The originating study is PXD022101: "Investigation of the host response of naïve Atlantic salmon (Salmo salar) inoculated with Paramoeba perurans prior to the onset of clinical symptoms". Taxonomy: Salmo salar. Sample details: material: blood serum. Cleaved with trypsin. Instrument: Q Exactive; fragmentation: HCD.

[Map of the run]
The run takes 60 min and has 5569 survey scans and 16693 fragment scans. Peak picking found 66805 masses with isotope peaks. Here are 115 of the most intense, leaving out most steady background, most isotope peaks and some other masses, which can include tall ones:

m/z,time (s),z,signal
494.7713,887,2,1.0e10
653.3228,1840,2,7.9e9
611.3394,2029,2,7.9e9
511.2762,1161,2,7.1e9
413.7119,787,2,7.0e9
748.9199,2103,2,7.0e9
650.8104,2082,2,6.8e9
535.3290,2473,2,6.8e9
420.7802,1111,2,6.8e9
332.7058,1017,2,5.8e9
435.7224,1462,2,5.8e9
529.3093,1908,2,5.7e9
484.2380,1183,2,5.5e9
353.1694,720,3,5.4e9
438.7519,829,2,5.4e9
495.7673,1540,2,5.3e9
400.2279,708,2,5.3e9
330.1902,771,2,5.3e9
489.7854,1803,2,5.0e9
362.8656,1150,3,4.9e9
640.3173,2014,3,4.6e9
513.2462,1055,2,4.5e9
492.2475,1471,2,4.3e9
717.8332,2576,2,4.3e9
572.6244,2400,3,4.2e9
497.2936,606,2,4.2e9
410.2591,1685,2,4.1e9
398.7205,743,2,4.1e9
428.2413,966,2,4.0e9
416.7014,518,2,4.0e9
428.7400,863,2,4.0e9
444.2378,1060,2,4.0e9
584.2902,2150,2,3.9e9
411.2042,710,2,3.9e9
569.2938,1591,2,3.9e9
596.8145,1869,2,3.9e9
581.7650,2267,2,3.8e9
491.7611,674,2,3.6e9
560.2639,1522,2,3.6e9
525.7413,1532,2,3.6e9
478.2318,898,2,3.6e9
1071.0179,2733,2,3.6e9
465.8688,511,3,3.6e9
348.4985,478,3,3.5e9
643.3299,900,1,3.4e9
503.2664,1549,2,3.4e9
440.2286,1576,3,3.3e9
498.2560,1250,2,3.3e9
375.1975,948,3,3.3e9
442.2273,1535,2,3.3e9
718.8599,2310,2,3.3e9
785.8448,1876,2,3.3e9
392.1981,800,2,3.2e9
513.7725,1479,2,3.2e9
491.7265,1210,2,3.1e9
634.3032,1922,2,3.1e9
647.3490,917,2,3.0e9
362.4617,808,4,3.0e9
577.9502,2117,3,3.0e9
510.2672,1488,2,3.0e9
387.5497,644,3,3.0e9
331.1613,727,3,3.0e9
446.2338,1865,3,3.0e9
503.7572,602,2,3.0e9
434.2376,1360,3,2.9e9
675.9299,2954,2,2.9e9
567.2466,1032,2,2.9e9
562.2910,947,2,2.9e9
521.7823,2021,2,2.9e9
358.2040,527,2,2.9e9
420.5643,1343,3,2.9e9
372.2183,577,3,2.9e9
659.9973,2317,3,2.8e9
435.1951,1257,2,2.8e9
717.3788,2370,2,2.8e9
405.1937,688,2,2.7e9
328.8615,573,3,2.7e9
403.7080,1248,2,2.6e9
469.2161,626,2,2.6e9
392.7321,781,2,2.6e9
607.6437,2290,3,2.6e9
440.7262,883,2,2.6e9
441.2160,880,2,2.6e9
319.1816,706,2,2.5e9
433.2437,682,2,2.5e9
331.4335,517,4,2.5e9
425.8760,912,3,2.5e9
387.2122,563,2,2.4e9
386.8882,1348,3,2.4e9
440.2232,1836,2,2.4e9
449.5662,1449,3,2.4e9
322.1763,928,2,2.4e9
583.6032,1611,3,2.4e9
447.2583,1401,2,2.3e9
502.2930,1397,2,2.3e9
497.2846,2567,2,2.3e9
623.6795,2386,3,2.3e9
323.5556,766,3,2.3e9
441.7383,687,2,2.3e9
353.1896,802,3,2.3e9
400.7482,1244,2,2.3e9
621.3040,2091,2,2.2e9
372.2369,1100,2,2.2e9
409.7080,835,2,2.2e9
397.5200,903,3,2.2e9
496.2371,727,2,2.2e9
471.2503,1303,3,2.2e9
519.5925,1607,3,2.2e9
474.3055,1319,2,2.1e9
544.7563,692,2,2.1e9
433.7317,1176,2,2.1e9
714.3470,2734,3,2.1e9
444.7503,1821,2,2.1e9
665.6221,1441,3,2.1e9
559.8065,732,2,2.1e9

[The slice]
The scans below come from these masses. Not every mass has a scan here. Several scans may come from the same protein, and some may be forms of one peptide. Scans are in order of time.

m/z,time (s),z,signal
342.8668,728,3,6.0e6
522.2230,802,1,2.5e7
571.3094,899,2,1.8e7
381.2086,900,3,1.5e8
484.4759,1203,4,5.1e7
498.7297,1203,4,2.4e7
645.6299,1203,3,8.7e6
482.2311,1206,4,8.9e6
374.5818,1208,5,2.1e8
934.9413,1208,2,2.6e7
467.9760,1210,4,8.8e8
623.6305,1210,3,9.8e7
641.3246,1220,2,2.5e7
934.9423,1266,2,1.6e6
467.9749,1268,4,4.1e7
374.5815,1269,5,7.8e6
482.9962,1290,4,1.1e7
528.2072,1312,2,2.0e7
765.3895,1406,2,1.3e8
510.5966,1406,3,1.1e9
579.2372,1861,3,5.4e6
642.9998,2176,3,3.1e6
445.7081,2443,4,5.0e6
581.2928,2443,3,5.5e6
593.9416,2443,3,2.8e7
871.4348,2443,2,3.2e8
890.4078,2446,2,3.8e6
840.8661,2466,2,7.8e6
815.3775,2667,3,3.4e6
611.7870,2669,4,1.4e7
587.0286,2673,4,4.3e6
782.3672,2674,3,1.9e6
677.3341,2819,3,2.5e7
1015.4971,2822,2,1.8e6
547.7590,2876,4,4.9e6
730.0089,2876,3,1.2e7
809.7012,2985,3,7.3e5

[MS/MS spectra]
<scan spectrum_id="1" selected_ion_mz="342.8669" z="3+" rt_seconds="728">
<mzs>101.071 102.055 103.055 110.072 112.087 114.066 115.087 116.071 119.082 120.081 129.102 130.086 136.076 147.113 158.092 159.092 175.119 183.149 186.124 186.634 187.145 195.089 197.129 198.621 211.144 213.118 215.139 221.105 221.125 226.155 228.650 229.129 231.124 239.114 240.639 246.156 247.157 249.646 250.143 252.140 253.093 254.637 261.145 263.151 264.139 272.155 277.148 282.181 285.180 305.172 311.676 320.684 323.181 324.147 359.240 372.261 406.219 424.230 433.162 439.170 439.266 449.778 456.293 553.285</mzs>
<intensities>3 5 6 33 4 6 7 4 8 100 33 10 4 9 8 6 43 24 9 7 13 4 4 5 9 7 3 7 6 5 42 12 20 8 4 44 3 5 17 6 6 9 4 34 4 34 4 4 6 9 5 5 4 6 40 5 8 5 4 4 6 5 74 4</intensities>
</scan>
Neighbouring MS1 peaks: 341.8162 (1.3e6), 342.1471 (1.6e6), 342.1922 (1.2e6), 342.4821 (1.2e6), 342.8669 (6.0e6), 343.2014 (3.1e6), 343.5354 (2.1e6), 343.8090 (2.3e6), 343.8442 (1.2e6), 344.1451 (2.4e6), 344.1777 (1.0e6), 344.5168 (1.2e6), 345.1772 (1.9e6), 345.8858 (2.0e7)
Peak assignments: H immonium at 110.072, R-NH3 immonium at 112.087, F immonium at 120.081, y1-NH3 at 158.092, y1 at 175.119, internal PI-CO at 183.149, b2 at 186.124, internal PI at 211.144, internal HT-H2O at 221.105, y4^2 at 228.650, y2-NH3 at 229.129, internal HT at 239.114, y2 at 246.156, y2 iso1 at 247.157, b5-H2O^2 at 277.148, internal PIA at 282.181, b3-H2O at 305.172, b3 at 323.181, y3 at 359.240, b4-H2O at 406.219, b4 at 424.230, y4-NH3 at 439.266, y4 at 456.293, b5-H2O at 553.285
Shortlist:
1. GKHTFPIAR (99%)
Source protein: Hemopexin (hpxb, A0A1S3MVQ2)

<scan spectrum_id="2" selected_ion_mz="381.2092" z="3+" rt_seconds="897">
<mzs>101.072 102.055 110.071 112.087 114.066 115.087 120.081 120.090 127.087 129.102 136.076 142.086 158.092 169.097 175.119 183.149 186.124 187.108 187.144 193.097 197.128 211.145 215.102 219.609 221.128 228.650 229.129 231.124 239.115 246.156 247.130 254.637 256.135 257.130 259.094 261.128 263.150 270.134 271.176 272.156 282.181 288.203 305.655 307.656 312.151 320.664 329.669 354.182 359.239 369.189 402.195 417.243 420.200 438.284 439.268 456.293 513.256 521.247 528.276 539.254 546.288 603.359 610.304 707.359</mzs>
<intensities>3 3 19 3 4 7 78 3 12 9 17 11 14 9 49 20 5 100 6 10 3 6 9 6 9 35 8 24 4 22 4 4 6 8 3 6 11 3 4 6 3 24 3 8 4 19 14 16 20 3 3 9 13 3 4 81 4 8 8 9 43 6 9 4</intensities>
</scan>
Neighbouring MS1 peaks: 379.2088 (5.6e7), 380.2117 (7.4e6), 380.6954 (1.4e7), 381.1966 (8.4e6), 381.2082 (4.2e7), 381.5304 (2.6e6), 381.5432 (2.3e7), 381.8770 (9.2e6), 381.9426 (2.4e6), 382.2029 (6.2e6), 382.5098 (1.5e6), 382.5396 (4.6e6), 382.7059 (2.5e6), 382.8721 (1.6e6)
Relative to scan 1, this peptide measures about 115.03 Da heavier. Recurring here: scan 1's y1, y2, y3, y4 and y4^2. Shifted by that mass: that scan's b4 to 539.254 (b5 here).
Peak assignments: H immonium at 110.071, R-NH3 immonium at 112.087, F immonium at 120.081, y1-NH3 at 158.092, y1 at 175.119, internal PI-CO at 183.149, internal GK at 186.124, internal PI at 211.145, b4^2 at 219.609, y4^2 at 228.650, y2-NH3 at 229.129, internal HT at 239.115, y2 at 246.156, b5-H2O^2 at 261.128, b5^2 at 270.134, internal PIA at 282.181, y3 at 359.239, b4-H2O at 420.200, y4-H2O at 438.284, y4-NH3 at 439.268, y4 at 456.293, b5-H2O at 521.247, b5 at 539.254, y5 at 603.359
Shortlist:
1. DGKHTFPIAR (99%)
Source protein: Hemopexin (hpxb, A0A1S3MVQ2)

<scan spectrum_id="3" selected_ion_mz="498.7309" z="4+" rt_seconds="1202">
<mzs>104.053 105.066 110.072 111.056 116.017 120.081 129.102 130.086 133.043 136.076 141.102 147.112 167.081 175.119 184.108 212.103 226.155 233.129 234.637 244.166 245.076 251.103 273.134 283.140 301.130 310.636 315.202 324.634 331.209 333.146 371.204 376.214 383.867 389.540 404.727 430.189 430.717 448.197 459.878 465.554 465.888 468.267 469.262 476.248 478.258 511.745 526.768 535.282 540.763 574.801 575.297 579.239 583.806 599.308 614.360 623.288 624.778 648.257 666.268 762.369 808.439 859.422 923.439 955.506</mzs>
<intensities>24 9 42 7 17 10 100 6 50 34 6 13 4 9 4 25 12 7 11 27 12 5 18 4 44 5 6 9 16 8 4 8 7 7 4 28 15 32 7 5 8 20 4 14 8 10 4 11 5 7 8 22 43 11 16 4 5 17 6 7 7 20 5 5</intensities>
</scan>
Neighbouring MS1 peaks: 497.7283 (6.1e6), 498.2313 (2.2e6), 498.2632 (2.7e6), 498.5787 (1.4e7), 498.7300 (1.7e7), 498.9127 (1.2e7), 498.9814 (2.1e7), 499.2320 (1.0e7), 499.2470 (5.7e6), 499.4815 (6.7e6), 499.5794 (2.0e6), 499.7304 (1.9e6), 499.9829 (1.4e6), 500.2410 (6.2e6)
Peak assignments: M immonium at 104.053, H immonium at 110.072, F immonium at 120.081, y1-H2O at 129.102, y1-NH3 at 130.086, C(cam) immonium at 133.043, Y immonium at 136.076, y1 at 147.112, internal PN-CO at 184.108, internal PN at 212.103, y2-H2O at 226.155, y2 at 244.166, a2 at 273.134, b2 at 301.130, y3 at 315.202, b5-H2O^2 at 324.634, internal GGK[Carbamidomethyl]A at 371.204, y7^2 at 376.214, y11^3 at 389.540, y8^2 at 404.727, b3-H2O at 430.189, b3 at 448.197, y9^2 at 478.258, y10-NH3^2 at 526.768, y10^2 at 535.282, y11-NH3^2 at 575.297, b4 at 579.239, y11^2 at 583.806, y6 at 614.360, b5-H2O at 648.257, b5 at 666.268, y8 at 808.439, y9 at 955.506
Shortlist:
1. HYFMSC[Carbamidomethyl]PNFGHGGK[Carbamidomethyl]APK (70%)
Source protein: Hemopexin (hpxb, A0A1S3MVQ2), if the peptide is right

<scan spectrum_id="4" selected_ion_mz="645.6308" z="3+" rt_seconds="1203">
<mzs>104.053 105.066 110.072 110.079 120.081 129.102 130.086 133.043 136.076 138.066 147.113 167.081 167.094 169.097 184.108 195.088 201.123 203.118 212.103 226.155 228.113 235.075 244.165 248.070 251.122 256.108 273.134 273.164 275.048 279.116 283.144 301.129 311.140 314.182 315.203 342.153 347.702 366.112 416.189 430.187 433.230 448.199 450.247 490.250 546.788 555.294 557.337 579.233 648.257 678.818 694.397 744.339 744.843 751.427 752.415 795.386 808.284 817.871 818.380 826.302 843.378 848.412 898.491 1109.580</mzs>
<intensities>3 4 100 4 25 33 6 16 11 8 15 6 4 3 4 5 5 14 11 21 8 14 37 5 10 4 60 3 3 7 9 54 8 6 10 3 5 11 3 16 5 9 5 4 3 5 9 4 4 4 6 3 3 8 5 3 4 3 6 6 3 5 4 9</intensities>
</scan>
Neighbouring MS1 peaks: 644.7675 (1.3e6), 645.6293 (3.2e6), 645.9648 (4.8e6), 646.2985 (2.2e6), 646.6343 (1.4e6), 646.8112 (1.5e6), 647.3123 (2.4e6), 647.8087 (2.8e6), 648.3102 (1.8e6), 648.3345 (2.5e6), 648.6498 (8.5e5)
Peak assignments: M immonium at 104.053, H immonium at 110.072, F immonium at 120.081, y1-H2O at 129.102, y1-NH3 at 130.086, C(cam) immonium at 133.043, Y immonium at 136.076, y1 at 147.113, internal GH-CO at 167.094, internal AP at 169.097, internal PN-CO at 184.108, internal GH at 195.088, internal PN at 212.103, y2-H2O at 226.155, y2 at 244.165, internal SC[Carbamidomethyl] at 248.070, internal FM-CO at 251.122, a2 at 273.134, internal FM at 279.116, internal YF-CO at 283.144, b2 at 301.129, internal YF at 311.140, internal GGKA at 314.182, y3 at 315.203, internal FGH at 342.153, y7^2 at 347.702, internal PNFG at 416.189, b3-H2O at 430.187, b3 at 448.199, y11-NH3^2 at 546.788, y11^2 at 555.294, y6 at 557.337, b4 at 579.233, b5-H2O at 648.257, y13^2 at 678.818, y7 at 694.397, y14^2 at 744.339, y14^2 iso1 at 744.843, y8 at 751.427, b6-H2O at 808.284, y15^2 at 817.871, y15^2 iso1 at 818.380, b6 at 826.302, y9 at 898.491, y11 at 1109.580
Shortlist:
1. HYFMSC[Carbamidomethyl]PNFGHGGKAPK (99%)
Source protein: Hemopexin (hpxb, A0A1S3MVQ2)

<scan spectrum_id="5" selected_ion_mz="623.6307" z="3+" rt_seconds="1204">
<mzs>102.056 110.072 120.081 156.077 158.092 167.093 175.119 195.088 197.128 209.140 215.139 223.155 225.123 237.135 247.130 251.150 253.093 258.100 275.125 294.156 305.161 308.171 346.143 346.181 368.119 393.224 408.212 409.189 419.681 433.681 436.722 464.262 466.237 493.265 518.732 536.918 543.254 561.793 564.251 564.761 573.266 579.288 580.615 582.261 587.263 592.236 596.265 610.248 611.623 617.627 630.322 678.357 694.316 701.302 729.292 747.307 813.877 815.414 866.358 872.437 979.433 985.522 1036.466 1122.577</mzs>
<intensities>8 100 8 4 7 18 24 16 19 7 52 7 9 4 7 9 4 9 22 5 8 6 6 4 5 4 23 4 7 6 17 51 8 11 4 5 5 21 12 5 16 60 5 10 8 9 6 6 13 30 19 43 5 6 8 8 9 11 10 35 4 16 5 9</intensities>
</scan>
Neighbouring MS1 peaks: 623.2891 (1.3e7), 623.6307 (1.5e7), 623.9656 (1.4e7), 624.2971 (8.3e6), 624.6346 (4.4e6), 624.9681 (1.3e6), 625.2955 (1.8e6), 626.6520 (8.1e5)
Peak assignments: a1 at 102.056, H immonium at 110.072, F immonium at 120.081, y1-NH3 at 158.092, internal GH-CO at 167.093, y1 at 175.119, internal GH at 195.088, internal HV-CO at 209.140, a2 at 215.139, internal HL-CO at 223.155, b2-H2O at 225.123, internal HV at 237.135, internal HH-CO at 247.130, internal HL at 251.150, internal DH at 253.093, internal HH at 275.125, internal GHV at 294.156, y2-NH3 at 305.161, internal HLG at 308.171, internal DDH at 368.119, y3 at 393.224, y7^2 at 408.212, b7-H2O^2 at 433.681, y8^2 at 436.722, y4 at 464.262, y9^2 at 493.265, b9-H2O^2 at 518.732, y10^2 at 561.793, y5 at 579.288, y15^3 at 580.615, b10-H2O^2 at 587.263, b5-H2O at 592.236, b10^2 at 596.265, b5 at 610.248, precursor-H2O^3 at 617.627, y11^2 at 630.322, y6 at 678.357, b12-H2O^2 at 694.316, b6-H2O at 729.292, b6 at 747.307, y14^2 at 813.877, y7 at 815.414, b7-H2O at 866.358, y8 at 872.437, b8-H2O at 979.433, y9 at 985.522, b9-H2O at 1036.466, y10 at 1122.577
Shortlist:
1. ELDDHHHLGHVDAAFR (99%)
Source protein: Hemopexin (hpxb, A0A1S3MVQ2)

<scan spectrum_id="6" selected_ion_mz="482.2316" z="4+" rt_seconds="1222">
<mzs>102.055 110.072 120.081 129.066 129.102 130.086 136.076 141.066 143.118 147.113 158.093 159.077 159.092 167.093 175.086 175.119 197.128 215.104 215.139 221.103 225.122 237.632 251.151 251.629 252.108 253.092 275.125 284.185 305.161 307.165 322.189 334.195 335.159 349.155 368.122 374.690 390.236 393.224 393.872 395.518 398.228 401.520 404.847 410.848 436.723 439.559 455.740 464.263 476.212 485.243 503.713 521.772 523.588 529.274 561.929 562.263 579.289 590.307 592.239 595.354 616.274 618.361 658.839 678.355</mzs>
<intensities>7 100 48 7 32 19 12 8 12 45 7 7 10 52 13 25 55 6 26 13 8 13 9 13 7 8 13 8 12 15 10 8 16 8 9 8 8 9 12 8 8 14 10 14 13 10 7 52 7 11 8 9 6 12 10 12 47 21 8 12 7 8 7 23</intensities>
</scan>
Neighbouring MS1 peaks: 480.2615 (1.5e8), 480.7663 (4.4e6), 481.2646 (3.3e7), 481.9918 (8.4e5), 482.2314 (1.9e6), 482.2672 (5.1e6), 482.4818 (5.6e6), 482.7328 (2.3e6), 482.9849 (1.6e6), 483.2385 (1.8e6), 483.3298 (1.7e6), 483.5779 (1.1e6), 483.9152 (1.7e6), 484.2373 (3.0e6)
Against scan 5, the neutral mass is about 57.03 Da heavier. Shared peaks include scan 5's y1, y3, y4, y5 and y6. Moved by the same mass, divided by the ion's charge: that scan's y7^2 to 436.723, y9^2 to 521.772, y10^2 to 590.307, y11^2 to 658.839.
Peak assignments: a1 at 102.055, H immonium at 110.072, F immonium at 120.081, y1-NH3 at 158.093, y1 at 175.119, internal VD at 215.104, a2 at 215.139, b2-H2O at 225.122, internal HL at 251.151, internal GH[Carbamidomethyl] at 252.108, internal DH at 253.092, internal HH at 275.125, y2-NH3 at 305.161, y2 at 322.189, internal DDH at 368.122, y3 at 393.224, y10^3 at 393.872, y7^2 at 436.723, y11^3 at 439.559, y4 at 464.263, y12^3 at 485.243, y9^2 at 521.772, y13^3 at 523.588, y14^3 at 561.929, y5-NH3 at 562.263, y5 at 579.289, y10^2 at 590.307, b5-H2O at 592.239, y11^2 at 658.839, y6 at 678.355
Shortlist:
1. ELDDHHHLGH[Carbamidomethyl]VDAAFR (55%)
2. ELDDHHH[Carbamidomethyl]LGHVDAAFR (15%)
Source protein: Hemopexin (hpxb, A0A1S3MVQ2), if the peptide is right

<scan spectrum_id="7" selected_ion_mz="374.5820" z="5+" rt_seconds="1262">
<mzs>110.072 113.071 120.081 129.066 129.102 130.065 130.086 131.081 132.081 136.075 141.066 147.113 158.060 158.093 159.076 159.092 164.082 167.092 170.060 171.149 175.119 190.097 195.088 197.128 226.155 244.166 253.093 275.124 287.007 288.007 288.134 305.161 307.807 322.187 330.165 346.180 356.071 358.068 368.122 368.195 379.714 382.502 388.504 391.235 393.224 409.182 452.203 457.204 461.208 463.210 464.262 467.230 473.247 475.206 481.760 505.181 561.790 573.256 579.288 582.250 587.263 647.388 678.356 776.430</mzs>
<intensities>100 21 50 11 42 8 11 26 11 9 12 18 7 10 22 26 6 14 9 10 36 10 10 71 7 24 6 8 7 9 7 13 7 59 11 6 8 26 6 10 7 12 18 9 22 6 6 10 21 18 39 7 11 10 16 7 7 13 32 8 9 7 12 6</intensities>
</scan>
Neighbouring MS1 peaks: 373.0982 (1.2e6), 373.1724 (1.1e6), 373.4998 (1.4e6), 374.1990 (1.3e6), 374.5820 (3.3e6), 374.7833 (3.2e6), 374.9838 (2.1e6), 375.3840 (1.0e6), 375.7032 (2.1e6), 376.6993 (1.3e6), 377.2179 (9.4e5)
Same neutral mass as scan 5, in a different charge state. Recurring here: scan 5's y1, y3, y4, y5, y6 and y10^2.
Peak assignments: H immonium at 110.072, F immonium at 120.081, y1-NH3 at 158.093, y1 at 175.119, y2-NH3 at 305.161, y2 at 322.187, a3 at 330.165, internal DDH at 368.122, y3 at 393.224, internal GHVD at 409.182, y4 at 464.262, internal DDHH at 505.181, y10^2 at 561.790, y5 at 579.288, b10-H2O^2 at 587.263, y6 at 678.356
Shortlist:
1. ELDDHHHLGHVDAAFR (90%)
Source protein: Hemopexin (hpxb, A0A1S3MVQ2)

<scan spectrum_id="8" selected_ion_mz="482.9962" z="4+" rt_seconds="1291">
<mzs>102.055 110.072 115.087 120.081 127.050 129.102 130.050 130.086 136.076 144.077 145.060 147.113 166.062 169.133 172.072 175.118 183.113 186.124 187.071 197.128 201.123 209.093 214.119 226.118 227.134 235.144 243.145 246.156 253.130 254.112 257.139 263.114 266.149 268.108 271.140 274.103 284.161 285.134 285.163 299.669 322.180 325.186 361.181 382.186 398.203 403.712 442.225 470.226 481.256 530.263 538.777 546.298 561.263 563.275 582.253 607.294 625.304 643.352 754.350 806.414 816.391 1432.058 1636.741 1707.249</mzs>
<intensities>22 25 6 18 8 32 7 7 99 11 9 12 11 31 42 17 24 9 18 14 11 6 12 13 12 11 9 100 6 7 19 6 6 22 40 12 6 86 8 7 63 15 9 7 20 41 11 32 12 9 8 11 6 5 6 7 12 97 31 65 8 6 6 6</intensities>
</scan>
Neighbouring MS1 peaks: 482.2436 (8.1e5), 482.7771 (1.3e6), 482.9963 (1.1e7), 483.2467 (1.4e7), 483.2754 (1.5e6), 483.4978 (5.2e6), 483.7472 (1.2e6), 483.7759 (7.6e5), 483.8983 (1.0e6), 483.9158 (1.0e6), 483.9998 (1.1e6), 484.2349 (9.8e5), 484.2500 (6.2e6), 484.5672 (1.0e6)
Peak assignments: E immonium at 102.055, H immonium at 110.072, F immonium at 120.081, internal SG-H2O at 127.050, Y immonium at 136.076, internal NG-CO at 144.077, internal SG at 145.060, internal PV-CO at 169.133, internal NG at 172.072, y1 at 175.118, internal VN-CO at 186.124, internal GE at 187.071, internal PV at 197.128, internal VN at 214.119, y2 at 246.156, a2 at 257.139, internal PVS-H2O at 266.149, internal VNG at 271.140, internal SGE at 274.103, internal PVS at 284.161, b2 at 285.134, y5^2 at 322.180, y3 at 361.181, b3 at 382.186, internal PK[Carbamidomethyl]D at 398.203, y6^2 at 403.712, internal PVSGE at 470.226, b4 at 481.256, y9-NH3^2 at 530.263, y9^2 at 538.777, y4 at 546.298, internal YPK[Carbamidomethyl]D at 561.263, b6-H2O at 607.294, b6 at 625.304, y5 at 643.352, b7 at 754.350, y6 at 806.414
Shortlist:
1. FHPVSGEVNGVYPK[Carbamidomethyl]DAR (75%)
Source protein: Hemopexin (hpxb, A0A1S3MVQ2), if the peptide is right

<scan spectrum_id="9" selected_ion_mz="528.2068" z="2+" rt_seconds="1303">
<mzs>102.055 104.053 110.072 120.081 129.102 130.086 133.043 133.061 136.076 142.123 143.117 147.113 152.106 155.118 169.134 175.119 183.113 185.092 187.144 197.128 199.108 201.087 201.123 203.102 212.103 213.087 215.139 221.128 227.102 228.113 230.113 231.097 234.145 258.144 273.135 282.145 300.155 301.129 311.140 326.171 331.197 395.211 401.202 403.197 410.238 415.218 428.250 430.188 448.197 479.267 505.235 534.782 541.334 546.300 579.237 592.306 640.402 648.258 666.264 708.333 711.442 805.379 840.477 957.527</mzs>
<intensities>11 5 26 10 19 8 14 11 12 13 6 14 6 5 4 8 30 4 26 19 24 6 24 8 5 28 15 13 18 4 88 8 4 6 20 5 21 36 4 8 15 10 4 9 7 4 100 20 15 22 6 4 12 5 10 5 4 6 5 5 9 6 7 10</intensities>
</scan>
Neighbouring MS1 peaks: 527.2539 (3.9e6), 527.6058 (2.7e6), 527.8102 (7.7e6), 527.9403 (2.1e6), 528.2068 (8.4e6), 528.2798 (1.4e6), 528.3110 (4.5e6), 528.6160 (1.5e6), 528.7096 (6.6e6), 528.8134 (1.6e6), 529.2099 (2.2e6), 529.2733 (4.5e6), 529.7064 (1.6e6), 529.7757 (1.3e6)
Against scan 4, this peptide measures about 879.47 Da lighter. The peaks in common include that scan's b2, b3 and b4. Moved by the same mass: that scan's y11 to 230.113 (y2 here).
Peak assignments: M immonium at 104.053, H immonium at 110.072, F immonium at 120.081, C(cam) immonium at 133.043, y1 at 133.061, Y immonium at 136.076, y2-H2O at 212.103, y2-NH3 at 213.087, y2 at 230.113, a2 at 273.135, b2 at 301.129, b3-H2O at 430.188, b3 at 448.197, b4 at 579.237, b5-H2O at 648.258, b5 at 666.264
Shortlist:
1. HYFMSC[Carbamidomethyl]PN (99%)
Source protein: Hemopexin (hpxb, A0A1S3MVQ2)

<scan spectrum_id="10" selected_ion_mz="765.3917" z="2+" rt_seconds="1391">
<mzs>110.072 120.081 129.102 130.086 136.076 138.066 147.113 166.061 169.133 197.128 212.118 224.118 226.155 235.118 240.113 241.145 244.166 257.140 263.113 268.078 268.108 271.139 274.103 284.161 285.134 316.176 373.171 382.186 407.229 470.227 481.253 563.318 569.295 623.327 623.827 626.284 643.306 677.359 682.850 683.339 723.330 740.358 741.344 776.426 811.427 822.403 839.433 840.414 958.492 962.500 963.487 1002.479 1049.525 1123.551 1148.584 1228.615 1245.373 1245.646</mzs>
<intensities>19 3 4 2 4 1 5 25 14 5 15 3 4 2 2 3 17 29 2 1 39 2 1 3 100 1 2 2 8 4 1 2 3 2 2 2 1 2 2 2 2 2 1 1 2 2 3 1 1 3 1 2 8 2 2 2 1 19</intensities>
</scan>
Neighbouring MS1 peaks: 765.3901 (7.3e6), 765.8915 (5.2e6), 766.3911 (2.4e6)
Peak assignments: H immonium at 110.072, F immonium at 120.081, y1-H2O at 129.102, y1-NH3 at 130.086, Y immonium at 136.076, y1 at 147.113, internal PV-CO at 169.133, internal PV at 197.128, y2-H2O at 226.155, internal HP at 235.118, y2 at 244.166, a2 at 257.140, internal VNG at 271.139, internal SGE at 274.103, internal PVS at 284.161, b2 at 285.134, internal VSGE at 373.171, b3 at 382.186, y3 at 407.229, internal PVSGE at 470.227, b4 at 481.253, y5 at 563.318, internal PVSGEV at 569.295, y12^2 at 623.327, y12^2 iso1 at 623.827, y6 at 677.359, y13-H2O^2 at 682.850, b13-H2O^2 at 683.339, y7 at 776.426, y9 at 962.500, y10 at 1049.525, b11 at 1123.551, y11 at 1148.584, y12-NH3 at 1228.615, y12 at 1245.646
Shortlist:
1. FHPVSGEVNGVYPK (99%)
Source protein: Hemopexin (hpxb, A0A1S3MVQ2)

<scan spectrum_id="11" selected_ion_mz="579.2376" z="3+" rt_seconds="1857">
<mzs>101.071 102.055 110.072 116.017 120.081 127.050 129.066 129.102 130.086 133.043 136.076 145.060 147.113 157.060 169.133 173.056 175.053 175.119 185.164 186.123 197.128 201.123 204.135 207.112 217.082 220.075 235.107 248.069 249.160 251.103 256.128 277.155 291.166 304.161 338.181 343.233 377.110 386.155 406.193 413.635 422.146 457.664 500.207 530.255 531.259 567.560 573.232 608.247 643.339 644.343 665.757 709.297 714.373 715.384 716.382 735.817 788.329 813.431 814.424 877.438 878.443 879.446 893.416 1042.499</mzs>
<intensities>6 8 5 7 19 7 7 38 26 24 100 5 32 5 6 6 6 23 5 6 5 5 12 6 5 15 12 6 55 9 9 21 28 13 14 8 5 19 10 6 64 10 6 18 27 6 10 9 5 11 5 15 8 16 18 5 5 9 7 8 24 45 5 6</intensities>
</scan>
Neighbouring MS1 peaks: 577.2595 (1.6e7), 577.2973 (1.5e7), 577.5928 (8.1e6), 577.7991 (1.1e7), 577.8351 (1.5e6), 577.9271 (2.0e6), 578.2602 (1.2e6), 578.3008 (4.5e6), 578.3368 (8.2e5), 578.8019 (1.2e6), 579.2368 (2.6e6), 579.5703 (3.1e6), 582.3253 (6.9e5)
Peak assignments: E immonium at 102.055, y1-H2O at 129.102, y1-NH3 at 130.086, a1 at 133.043, y1 at 147.113, y2-H2O at 186.123, y2 at 204.135, a2 at 220.075, b2 at 248.069, y3 at 291.166, b3 at 377.110, y4 at 406.193, precursor-H2O^3 at 573.232, y6 at 608.247, y7 at 709.297, y14-H2O^2 at 735.817, y15^2 at 788.329, y9 at 893.416
Shortlist:
1. C[Carbamidomethyl]SEVTLDAITSDDSGK and a calcium ion in place of two protons (+37.947 Da), position not fixed by the fragments (90%)
Source protein: Hemopexin (hpxb, A0A1S3MVQ2)

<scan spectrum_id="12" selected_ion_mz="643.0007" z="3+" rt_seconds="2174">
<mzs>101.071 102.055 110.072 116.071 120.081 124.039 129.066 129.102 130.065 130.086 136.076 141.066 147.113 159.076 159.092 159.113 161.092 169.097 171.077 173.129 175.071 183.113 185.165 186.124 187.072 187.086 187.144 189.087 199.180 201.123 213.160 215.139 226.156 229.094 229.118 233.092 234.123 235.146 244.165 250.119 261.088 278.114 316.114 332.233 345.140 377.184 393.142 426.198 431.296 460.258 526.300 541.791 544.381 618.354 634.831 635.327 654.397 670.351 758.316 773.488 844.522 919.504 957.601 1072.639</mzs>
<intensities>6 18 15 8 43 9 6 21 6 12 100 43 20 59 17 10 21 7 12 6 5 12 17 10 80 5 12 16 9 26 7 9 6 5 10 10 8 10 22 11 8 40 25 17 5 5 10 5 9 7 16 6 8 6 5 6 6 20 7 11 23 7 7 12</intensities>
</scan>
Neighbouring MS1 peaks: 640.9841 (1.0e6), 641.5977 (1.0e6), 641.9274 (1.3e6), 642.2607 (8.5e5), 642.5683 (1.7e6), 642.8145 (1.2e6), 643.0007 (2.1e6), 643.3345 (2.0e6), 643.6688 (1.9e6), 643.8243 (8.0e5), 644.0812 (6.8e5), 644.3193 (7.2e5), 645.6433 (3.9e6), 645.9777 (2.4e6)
Peak assignments: Q immonium at 101.071, E immonium at 102.055, y1-H2O at 129.102, y1-NH3 at 130.086, Y immonium at 136.076, y1 at 147.113, a2 at 159.076, b2 at 187.072, b3 at 316.114, y2 at 332.233, internal VYN at 377.184, internal NYD at 393.142, y3 at 431.296, y4 at 544.381, y10^2 at 618.354, y6 at 773.488, y7 at 844.522, y8 at 957.601, y9 at 1072.639
Shortlist:
1. GEEVYNYDIATQLVK[Carbamidomethyl]K (90%)
Source protein: Hemopexin (hpxb, A0A1S3MVQ2)

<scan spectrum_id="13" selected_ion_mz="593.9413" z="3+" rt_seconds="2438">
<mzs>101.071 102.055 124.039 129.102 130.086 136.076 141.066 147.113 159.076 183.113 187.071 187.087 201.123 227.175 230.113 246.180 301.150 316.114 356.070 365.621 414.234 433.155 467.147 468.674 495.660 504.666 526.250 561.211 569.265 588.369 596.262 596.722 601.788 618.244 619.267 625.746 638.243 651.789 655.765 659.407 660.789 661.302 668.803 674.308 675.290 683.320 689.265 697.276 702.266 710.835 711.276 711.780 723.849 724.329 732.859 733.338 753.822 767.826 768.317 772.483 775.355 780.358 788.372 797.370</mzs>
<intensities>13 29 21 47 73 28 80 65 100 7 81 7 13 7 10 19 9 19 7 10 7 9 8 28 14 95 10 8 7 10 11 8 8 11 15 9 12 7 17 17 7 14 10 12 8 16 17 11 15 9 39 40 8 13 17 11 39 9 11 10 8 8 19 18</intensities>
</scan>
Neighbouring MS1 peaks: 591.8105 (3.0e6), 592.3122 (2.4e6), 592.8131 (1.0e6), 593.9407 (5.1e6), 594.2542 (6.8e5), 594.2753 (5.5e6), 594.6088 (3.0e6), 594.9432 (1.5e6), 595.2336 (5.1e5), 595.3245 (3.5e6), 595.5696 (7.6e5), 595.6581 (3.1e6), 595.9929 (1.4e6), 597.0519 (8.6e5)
Relative to scan 12, the neutral mass is about 147.18 Da lighter. Shared peaks include that scan's b2, b3 and y1.
Peak assignments: Q immonium at 101.071, E immonium at 102.055, y1-H2O at 129.102, y1-NH3 at 130.086, Y immonium at 136.076, y1 at 147.113, a2 at 159.076, b2 at 187.071, internal TQ at 230.113, y2 at 246.180, internal ATQ at 301.150, b3 at 316.114, internal IATQ at 414.234, y5 at 588.369, y10^2 at 601.788, y6 at 659.407, y11-H2O^2 at 674.308, y11^2 at 683.320, y12-H2O^2 at 723.849, y12^2 at 732.859, y7 at 772.483, y13-H2O^2 at 788.372, y13^2 at 797.370
Shortlist:
1. GEEVYNYDIATQLVK with a calcium ion in place of two protons (+37.947 Da) (unlocalised) (90%)
Source protein: Hemopexin (hpxb, A0A1S3MVQ2)

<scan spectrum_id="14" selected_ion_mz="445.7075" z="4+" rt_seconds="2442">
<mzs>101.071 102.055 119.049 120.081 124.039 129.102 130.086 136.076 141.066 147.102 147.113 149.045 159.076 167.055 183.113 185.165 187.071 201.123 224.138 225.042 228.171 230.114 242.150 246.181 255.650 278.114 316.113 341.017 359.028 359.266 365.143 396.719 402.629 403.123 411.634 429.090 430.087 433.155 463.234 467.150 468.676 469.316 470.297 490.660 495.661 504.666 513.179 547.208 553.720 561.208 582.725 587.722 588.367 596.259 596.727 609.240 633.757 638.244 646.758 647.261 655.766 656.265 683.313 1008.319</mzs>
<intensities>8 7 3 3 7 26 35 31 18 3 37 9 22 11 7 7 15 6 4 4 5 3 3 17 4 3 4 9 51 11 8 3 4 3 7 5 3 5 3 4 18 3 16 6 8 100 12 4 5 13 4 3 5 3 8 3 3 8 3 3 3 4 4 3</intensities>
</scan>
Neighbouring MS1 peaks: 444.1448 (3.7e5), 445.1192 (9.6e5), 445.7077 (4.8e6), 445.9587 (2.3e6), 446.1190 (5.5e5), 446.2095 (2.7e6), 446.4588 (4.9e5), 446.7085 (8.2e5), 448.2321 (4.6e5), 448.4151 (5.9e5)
The same neutral mass as scan 13, in a different charge state and at about the same time. Shared peaks include scan 13's b2, b3, y1, y2, y5 and y11^2.
Peak assignments: Q immonium at 101.071, E immonium at 102.055, y1-H2O at 129.102, y1-NH3 at 130.086, Y immonium at 136.076, y1 at 147.113, a2 at 159.076, b2 at 187.071, y2-H2O at 228.171, y2 at 246.181, b3 at 316.113, y3 at 359.266, y8^2 at 463.234, y4-NH3 at 470.297, y5 at 588.367, y11^2 at 683.313, b8 at 1008.319
Shortlist:
1. GEEVYNYDIATQLVK plus a calcium ion in place of two protons (+37.947 Da), site not determined (90%)
Source protein: Hemopexin (hpxb, A0A1S3MVQ2)

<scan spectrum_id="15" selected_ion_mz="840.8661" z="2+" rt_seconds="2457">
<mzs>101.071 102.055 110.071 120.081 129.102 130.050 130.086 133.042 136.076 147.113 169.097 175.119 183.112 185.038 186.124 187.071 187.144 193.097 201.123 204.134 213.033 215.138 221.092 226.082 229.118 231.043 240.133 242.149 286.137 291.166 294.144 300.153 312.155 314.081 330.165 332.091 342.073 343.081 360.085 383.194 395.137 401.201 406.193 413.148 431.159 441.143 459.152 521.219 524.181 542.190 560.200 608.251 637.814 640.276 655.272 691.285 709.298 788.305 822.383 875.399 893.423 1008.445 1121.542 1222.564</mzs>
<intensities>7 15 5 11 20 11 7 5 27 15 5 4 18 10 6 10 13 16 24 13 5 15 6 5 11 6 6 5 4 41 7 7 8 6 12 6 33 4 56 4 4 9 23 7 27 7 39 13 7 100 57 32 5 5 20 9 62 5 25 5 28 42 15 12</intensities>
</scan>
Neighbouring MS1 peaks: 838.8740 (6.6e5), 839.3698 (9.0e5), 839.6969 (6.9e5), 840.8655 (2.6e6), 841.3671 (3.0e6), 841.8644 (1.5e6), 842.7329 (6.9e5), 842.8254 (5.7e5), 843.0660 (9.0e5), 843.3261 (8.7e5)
Relative to scan 11, this peptide measures about 54.97 Da lighter. Recurring here: that scan's y1, y2, y3, y4, y6, y7 and y9.
Peak assignments: E immonium at 102.055, y1-H2O at 129.102, y1-NH3 at 130.086, y1 at 147.113, internal VT-H2O at 183.112, y2-H2O at 186.124, internal DA at 187.071, internal TL-CO at 187.144, internal VT at 201.123, y2 at 204.134, b2-H2O at 213.033, internal TL at 215.138, internal EV at 229.118, b2 at 231.043, y3 at 291.166, internal LDA at 300.153, internal EVT-H2O at 312.155, internal EVT at 330.165, a3 at 332.091, b3-H2O at 342.073, b3 at 360.085, internal TLDA at 401.201, y4 at 406.193, a4 at 431.159, b4-H2O at 441.143, b4 at 459.152, y5 at 521.219, b5-H2O at 542.190, b5 at 560.200, y6 at 608.251, b6-H2O at 655.272, y7-H2O at 691.285, y7 at 709.298, b7 at 788.305, y8 at 822.383, y9 at 893.423, y10 at 1008.445
Shortlist:
1. C[Pyro-carbamidomethyl]SEVTLDAITSDDSGK (75%)
Source protein: Hemopexin (hpxb, A0A1S3MVQ2), if the peptide is right

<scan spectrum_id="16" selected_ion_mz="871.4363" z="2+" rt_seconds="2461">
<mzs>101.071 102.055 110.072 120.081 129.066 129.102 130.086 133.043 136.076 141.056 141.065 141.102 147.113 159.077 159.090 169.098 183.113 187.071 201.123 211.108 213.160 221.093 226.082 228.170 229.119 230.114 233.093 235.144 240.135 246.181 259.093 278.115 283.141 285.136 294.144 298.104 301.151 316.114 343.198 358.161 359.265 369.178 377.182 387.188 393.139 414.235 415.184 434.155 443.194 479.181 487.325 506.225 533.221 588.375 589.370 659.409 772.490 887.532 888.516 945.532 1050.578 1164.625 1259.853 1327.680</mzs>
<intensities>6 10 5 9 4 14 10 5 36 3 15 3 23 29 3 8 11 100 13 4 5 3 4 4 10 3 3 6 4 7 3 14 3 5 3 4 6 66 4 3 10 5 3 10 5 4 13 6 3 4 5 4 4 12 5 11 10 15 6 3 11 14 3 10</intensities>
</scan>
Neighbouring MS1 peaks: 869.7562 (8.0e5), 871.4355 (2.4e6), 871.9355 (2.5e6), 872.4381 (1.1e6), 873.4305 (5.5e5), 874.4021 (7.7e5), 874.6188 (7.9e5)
Against scan 14, the neutral mass is about 37.94 Da lighter. The peaks in common include that scan's b2, b3, y1, y2, y3 and y5.
Peak assignments: Q immonium at 101.071, E immonium at 102.055, y1-H2O at 129.102, y1-NH3 at 130.086, Y immonium at 136.076, y1 at 147.113, a2 at 159.077, b2 at 187.071, internal EV-CO at 201.123, internal EV-H2O at 211.108, internal LV at 213.160, y2-H2O at 228.170, internal EV at 229.119, internal TQ at 230.114, y2 at 246.181, internal EE at 259.093, internal YN at 278.115, internal ATQ-H2O at 283.141, b3-H2O at 298.104, internal ATQ at 301.151, b3 at 316.114, internal TQL at 343.198, internal EEV at 358.161, y3 at 359.265, internal VYN at 377.182, a4 at 387.188, internal NYD at 393.139, internal IATQ at 414.235, b4 at 415.184, y4 at 487.325, internal EVYN at 506.225, y5 at 588.375, y6 at 659.409, y7 at 772.490, y9 at 1050.578, y10 at 1164.625, y11 at 1327.680
Shortlist:
1. GEEVYNYDIATQLVK (99%)
Source protein: Hemopexin (hpxb, A0A1S3MVQ2)

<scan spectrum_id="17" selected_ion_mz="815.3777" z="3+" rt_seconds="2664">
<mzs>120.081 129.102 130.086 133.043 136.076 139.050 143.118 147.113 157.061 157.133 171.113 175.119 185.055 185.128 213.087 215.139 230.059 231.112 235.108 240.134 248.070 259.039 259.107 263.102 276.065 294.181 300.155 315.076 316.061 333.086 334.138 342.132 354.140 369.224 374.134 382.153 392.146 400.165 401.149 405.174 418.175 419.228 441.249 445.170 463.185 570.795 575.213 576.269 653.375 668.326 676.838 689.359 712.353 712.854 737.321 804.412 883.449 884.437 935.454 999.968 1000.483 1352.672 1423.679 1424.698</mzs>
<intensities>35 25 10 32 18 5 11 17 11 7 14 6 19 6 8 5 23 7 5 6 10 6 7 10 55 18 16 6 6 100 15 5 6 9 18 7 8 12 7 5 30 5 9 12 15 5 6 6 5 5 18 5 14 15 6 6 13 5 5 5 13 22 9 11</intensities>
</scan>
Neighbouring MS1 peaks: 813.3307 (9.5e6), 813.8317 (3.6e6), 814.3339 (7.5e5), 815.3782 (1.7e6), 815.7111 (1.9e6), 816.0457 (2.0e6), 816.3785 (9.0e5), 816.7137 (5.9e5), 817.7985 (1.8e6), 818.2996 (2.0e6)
Peak assignments: F immonium at 120.081, y1-H2O at 129.102, y1-NH3 at 130.086, a1 at 133.043, internal GI-CO at 143.118, y1 at 147.113, internal AI-CO at 157.133, internal GI at 171.113, internal AI at 185.128, internal PD at 213.087, internal FD-CO at 235.108, a2 at 248.070, internal FD at 263.102, b2 at 276.065, y2 at 294.181, internal GIE at 300.155, b3-H2O at 315.076, b3 at 333.086, internal FDA at 334.138, internal PDE at 342.132, internal EFD-H2O at 374.134, internal EFD at 392.146, y3 at 441.249, internal EFDA at 463.185, y9^2 at 570.795, b5 at 575.213, y11-NH3^2 at 668.326, y11^2 at 676.838, y5 at 689.359, y12^2 at 712.353, y12^2 iso1 at 712.854, y14^2 at 804.412, y7 at 883.449, y16^2 at 935.454, y11 at 1352.672
Shortlist:
1. C[Carbamidomethyl]DGIEFDAIAPDEKGHTFFFK (99%)
Source protein: Hemopexin (hpxb, A0A1S3MVQ2)

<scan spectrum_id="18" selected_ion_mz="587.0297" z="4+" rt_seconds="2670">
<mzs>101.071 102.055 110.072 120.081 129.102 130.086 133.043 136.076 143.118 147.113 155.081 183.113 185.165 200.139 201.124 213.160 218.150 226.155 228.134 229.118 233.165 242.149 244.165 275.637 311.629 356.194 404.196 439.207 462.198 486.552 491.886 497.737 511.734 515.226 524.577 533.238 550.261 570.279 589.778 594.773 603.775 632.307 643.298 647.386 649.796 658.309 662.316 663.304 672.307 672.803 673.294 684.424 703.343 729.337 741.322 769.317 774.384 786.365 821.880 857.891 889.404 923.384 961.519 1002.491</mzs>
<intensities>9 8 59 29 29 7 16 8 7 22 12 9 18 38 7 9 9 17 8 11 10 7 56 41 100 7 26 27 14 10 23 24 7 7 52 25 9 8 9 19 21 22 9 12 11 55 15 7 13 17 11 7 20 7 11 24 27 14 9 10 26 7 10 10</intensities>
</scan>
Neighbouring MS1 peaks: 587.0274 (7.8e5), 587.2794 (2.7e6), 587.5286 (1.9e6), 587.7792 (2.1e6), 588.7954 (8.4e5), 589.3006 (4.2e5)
Peak assignments: Q immonium at 101.071, E immonium at 102.055, H immonium at 110.072, F immonium at 120.081, y1-H2O at 129.102, y1-NH3 at 130.086, C(cam) immonium at 133.043, y1 at 147.113, internal PG at 155.081, a2 at 200.139, internal LD-CO at 201.124, y2-H2O at 226.155, b2 at 228.134, internal LD at 229.118, internal IQ at 242.149, y2 at 244.165, b3 at 356.194, y3 at 404.196, y4-H2O at 515.226, y4 at 533.238, internal PSHLD at 550.261, y10^2 at 570.279, y5 at 632.307, y12^2 at 662.316, b12-H2O^2 at 663.304, b12^2 at 672.307, b12^2 iso1 at 672.803, y6 at 703.343, y7 at 774.384, b14^2 at 786.365, b15^2 at 821.880, y8 at 889.404, y9 at 1002.491
Shortlist:
1. NIQLDFPGVPSHLDAAVEC[Carbamidomethyl]PK + a potassium ion in place of a proton (+37.956 Da) (site open) (90%)
Source protein: Hemopexin (hpxb, A0A1S3MVQ2)

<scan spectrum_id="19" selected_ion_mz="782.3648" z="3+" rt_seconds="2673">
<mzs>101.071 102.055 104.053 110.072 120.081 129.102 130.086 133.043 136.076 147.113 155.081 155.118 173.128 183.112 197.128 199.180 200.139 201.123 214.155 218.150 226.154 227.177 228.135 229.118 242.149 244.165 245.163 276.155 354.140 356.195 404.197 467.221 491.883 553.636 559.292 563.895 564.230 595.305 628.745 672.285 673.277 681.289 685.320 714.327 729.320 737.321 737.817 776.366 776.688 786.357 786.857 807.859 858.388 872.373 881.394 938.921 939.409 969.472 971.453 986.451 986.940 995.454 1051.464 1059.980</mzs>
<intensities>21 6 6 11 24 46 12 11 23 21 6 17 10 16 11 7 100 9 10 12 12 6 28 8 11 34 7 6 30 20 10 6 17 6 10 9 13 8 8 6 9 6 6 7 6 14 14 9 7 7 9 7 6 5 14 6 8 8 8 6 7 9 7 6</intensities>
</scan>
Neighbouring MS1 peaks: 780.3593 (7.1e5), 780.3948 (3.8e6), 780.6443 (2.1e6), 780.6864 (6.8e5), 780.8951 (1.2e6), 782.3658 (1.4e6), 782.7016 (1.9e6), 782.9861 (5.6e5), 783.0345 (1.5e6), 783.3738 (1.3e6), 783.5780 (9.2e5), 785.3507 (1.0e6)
Same neutral mass as scan 18, at another charge and at about the same time. A modification may sit on another residue here, which would move the fragments between the two sites. Shared peaks include that scan's b2, b3, b14^2, y1, y2 and y3.
Peak assignments: Q immonium at 101.071, E immonium at 102.055, H immonium at 110.072, F immonium at 120.081, y1-H2O at 129.102, y1-NH3 at 130.086, C(cam) immonium at 133.043, y1 at 147.113, internal PG at 155.081, internal VP at 197.128, a2 at 200.139, internal LD-CO at 201.123, internal IQ-CO at 214.155, y2-H2O at 226.154, b2 at 228.135, internal LD at 229.118, internal IQ at 242.149, y2 at 244.165, b3 at 356.195, y3 at 404.197, y12-H2O^2 at 672.285, y12^2 at 681.289, precursor-H2O^3 at 776.366, precursor-NH3^3 at 776.688, b14^2 at 786.357, b14^2 iso1 at 786.857, y15^2 at 807.859, y16^2 at 881.394, y17^2 at 938.921, b18^2 at 971.453, y18-H2O^2 at 986.451, y18-NH3^2 at 986.940, y18^2 at 995.454, b19^2 at 1051.464
Shortlist:
1. NIQLDFPGVPSHLDAAVEC[Carbamidomethyl]PK, carrying a calcium ion in place of two protons (+37.947 Da) at an undetermined site (90%)
Source protein: Hemopexin (hpxb, A0A1S3MVQ2)

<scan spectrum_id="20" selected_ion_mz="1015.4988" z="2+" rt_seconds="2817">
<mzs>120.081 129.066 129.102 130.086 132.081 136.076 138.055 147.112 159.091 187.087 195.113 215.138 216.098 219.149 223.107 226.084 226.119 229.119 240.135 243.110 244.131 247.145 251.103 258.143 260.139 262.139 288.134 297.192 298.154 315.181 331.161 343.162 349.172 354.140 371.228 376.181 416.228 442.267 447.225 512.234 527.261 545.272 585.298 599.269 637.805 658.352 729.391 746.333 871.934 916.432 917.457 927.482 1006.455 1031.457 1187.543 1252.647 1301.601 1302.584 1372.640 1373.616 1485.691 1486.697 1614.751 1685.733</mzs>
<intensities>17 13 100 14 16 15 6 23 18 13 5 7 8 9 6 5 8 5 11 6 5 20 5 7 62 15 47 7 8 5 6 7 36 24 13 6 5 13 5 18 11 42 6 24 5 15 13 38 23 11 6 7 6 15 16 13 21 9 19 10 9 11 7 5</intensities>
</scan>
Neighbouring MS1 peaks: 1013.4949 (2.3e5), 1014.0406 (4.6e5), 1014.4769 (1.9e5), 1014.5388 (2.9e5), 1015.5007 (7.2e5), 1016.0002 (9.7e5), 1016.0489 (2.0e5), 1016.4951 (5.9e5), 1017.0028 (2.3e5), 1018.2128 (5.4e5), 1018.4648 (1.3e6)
Peak assignments: F immonium at 120.081, y1-H2O at 129.102, y1-NH3 at 130.086, Y immonium at 136.076, y1 at 147.112, W immonium at 159.091, internal VF-CO at 219.149, internal SY-CO at 223.107, internal KE-H2O at 240.135, internal ANG at 243.110, y2-H2O at 244.131, internal VF at 247.145, internal SY at 251.103, internal KE at 258.143, a2 at 260.139, y2 at 262.139, b2 at 288.134, internal WK at 315.181, y3-H2O at 331.161, internal GVDA at 343.162, y3 at 349.172, internal KEL at 371.228, b3 at 416.228, internal KELA at 442.267, y4 at 512.234, b4-H2O at 527.261, b4 at 545.272, y5 at 599.269, b5 at 658.352, b6 at 729.391, y6 at 746.333, y16^2 at 871.934, y8 at 916.432, y9 at 1031.457, y11 at 1187.543, y12 at 1301.601, y13 at 1372.640, y15 at 1614.751
Shortlist:
1. TWKELANGVDAVFSYSDK (99%)
Source protein: Hemopexin (hpxb, A0A1S3MVQ2)

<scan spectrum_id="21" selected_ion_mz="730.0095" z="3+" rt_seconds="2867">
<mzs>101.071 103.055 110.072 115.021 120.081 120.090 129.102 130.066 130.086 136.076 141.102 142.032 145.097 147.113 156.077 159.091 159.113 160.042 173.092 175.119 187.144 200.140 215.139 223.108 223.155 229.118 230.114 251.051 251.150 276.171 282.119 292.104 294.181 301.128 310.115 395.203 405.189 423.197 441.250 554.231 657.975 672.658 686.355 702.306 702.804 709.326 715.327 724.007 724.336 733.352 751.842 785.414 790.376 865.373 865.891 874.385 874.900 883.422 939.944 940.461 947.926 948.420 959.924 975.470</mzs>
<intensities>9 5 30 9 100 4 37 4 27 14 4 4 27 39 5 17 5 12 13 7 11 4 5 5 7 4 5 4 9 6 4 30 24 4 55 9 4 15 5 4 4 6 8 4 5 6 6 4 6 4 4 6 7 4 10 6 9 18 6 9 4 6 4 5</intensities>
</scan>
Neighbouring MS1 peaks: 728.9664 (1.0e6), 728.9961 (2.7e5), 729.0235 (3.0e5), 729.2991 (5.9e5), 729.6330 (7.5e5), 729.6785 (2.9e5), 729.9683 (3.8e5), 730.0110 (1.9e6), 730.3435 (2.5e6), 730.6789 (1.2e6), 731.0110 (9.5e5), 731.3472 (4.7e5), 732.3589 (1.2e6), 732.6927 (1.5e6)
Peak assignments: nothing assigned
Shortlist: unknown

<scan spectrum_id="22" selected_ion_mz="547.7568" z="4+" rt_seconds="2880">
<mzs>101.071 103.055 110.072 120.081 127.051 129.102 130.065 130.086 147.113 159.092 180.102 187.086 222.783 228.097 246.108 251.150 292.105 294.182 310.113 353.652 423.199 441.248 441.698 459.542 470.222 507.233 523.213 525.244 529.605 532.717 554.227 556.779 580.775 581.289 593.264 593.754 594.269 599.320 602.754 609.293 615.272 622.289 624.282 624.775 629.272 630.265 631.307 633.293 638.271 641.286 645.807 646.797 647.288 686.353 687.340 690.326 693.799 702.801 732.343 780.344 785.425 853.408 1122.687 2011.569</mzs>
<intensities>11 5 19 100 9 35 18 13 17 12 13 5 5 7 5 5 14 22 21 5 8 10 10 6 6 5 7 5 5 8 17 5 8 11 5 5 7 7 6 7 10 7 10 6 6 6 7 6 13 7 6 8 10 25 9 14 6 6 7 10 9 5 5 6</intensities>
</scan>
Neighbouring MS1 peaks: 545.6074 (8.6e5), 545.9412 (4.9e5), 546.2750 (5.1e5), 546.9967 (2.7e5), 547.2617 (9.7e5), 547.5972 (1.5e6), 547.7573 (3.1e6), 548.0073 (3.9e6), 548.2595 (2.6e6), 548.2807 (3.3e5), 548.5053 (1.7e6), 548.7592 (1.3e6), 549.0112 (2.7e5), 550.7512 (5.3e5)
Peak assignments: nothing assigned
Shortlist: no reliable match

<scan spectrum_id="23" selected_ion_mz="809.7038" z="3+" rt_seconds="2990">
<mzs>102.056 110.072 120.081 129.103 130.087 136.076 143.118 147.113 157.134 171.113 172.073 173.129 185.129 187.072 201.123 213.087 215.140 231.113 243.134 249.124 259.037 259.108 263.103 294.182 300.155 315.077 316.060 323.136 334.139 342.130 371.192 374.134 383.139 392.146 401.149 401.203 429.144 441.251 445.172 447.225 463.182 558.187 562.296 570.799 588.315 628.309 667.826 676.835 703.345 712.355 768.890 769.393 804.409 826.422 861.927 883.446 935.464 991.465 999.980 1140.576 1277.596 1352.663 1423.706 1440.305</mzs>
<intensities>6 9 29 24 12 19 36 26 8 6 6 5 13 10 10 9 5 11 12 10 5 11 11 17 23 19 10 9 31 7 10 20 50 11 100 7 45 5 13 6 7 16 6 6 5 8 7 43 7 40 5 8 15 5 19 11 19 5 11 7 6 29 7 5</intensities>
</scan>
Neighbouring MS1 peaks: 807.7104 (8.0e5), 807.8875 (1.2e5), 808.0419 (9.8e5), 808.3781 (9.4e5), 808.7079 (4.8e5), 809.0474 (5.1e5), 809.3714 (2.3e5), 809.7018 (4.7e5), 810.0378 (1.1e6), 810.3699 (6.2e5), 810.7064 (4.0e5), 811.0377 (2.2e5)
Compared with scan 17, this peptide measures about 17.02 Da lighter. Recurring here: scan 17's y3, y7, y9^2, y11, y11^2, y12^2, y14^2 and y16^2. Moved by the same mass: scan 17's b2 to 259.037, b3 to 316.060, b5 to 558.187.
Peak assignments: E immonium at 102.056, H immonium at 110.072, F immonium at 120.081, y1-H2O at 129.103, y1-NH3 at 130.087, internal GI-CO at 143.118, y1 at 147.113, internal AI-CO at 157.134, internal GI at 171.113, internal AI at 185.129, internal DA at 187.072, internal PD at 213.087, internal IE-CO at 215.140, internal TF-H2O at 231.113, internal IE at 243.134, internal TF at 249.124, b2 at 259.037, internal FD at 263.103, y2 at 294.182, internal GIE at 300.155, b3 at 316.060, internal FDA at 334.139, internal PDE at 342.130, internal DAIA at 371.192, internal EFD-H2O at 374.134, internal EFD at 392.146, a4 at 401.149, b4 at 429.144, y3 at 441.251, internal GIEF at 447.225, internal EFDA at 463.182, b5 at 558.187, y9^2 at 570.799, y4 at 588.315, y10^2 at 628.309, y11-H2O^2 at 667.826, y11^2 at 676.835, y12-H2O^2 at 703.345, y12^2 at 712.355, y13^2 at 768.890, y13^2 iso1 at 769.393, y14^2 at 804.409, y6 at 826.422, y15^2 at 861.927, y7 at 883.446, y16^2 at 935.464, y17-NH3^2 at 991.465, y17^2 at 999.980, y9 at 1140.576, y11 at 1352.663, y12 at 1423.706
Shortlist:
1. C[Pyro-carbamidomethyl]DGIEFDAIAPDEKGHTFFFK (75%)
Source protein: Hemopexin (hpxb, A0A1S3MVQ2), if the peptide is right

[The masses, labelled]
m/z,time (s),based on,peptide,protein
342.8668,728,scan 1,GKHTFPIAR,hpxb
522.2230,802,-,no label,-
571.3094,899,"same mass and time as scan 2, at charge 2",DGKHTFPIAR,hpxb
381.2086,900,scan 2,DGKHTFPIAR,hpxb
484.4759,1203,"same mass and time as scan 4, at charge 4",HYFMSC[Carbamidomethyl]PNFGHGGKAPK,hpxb
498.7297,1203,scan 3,HYFMSC[Carbamidomethyl]PNFGHGGK[Carbamidomethyl]APK (uncertain),"hpxb, if the peptide is right"
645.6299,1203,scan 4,HYFMSC[Carbamidomethyl]PNFGHGGKAPK,hpxb
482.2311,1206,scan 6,ELDDHHHLGH[Carbamidomethyl]VDAAFR (uncertain),"hpxb, if the peptide is right"
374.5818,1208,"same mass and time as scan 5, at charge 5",ELDDHHHLGHVDAAFR,hpxb
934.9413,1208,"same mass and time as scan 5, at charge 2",ELDDHHHLGHVDAAFR,hpxb
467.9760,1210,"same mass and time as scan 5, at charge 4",ELDDHHHLGHVDAAFR,hpxb
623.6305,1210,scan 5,ELDDHHHLGHVDAAFR,hpxb
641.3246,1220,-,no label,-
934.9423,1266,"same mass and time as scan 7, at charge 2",ELDDHHHLGHVDAAFR,hpxb
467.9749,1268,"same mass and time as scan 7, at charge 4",ELDDHHHLGHVDAAFR,hpxb
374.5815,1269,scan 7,ELDDHHHLGHVDAAFR,hpxb
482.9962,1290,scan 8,FHPVSGEVNGVYPK[Carbamidomethyl]DAR (uncertain),"hpxb, if the peptide is right"
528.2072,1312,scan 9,HYFMSC[Carbamidomethyl]PN,hpxb
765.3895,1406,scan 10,FHPVSGEVNGVYPK,hpxb
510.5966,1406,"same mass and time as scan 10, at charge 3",FHPVSGEVNGVYPK,hpxb
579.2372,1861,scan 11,"C[Carbamidomethyl]SEVTLDAITSDDSGK plus a calcium ion in place of two protons (+37.947 Da), site not determined",hpxb
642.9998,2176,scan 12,GEEVYNYDIATQLVK[Carbamidomethyl]K,hpxb
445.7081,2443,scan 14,GEEVYNYDIATQLVK with a calcium ion in place of two protons (+37.947 Da) (unlocalised),hpxb
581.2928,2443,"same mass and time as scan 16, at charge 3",GEEVYNYDIATQLVK,hpxb
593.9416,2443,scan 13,"GEEVYNYDIATQLVK, carrying a calcium ion in place of two protons (+37.947 Da) at an undetermined site",hpxb
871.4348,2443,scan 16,GEEVYNYDIATQLVK,hpxb
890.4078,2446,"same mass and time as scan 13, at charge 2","GEEVYNYDIATQLVK, carrying a calcium ion in place of two protons (+37.947 Da) at an undetermined site",hpxb
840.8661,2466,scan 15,C[Pyro-carbamidomethyl]SEVTLDAITSDDSGK (uncertain),"hpxb, if the peptide is right"
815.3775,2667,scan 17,C[Carbamidomethyl]DGIEFDAIAPDEKGHTFFFK,hpxb
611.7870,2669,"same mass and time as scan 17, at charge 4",C[Carbamidomethyl]DGIEFDAIAPDEKGHTFFFK,hpxb
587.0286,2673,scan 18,NIQLDFPGVPSHLDAAVEC[Carbamidomethyl]PK with a potassium ion in place of a proton (+37.956 Da) (unlocalised),hpxb
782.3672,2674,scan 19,NIQLDFPGVPSHLDAAVEC[Carbamidomethyl]PK with a calcium ion in place of two protons (+37.947 Da) (unlocalised),hpxb
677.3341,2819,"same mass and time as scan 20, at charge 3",TWKELANGVDAVFSYSDK,hpxb
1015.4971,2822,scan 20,TWKELANGVDAVFSYSDK,hpxb
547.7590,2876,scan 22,no label,-
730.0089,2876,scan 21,no label,-
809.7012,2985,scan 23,C[Pyro-carbamidomethyl]DGIEFDAIAPDEKGHTFFFK (uncertain),"hpxb, if the peptide is right"

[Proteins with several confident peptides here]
- Scans 1, 2, 4, 5, 7, 9, 10, 11, 12, 13, 14, 16, 17, 18, 19 and 20: 12 peptides of Hemopexin (hpxb, A0A1S3MVQ2). These scans cover residues 48-68, 89-104, 140-160, 173-188, 218-231, 235-267 and 284-311 of its 440 residues. Scans 3, 6, 8, 15 and 23 may belong here too.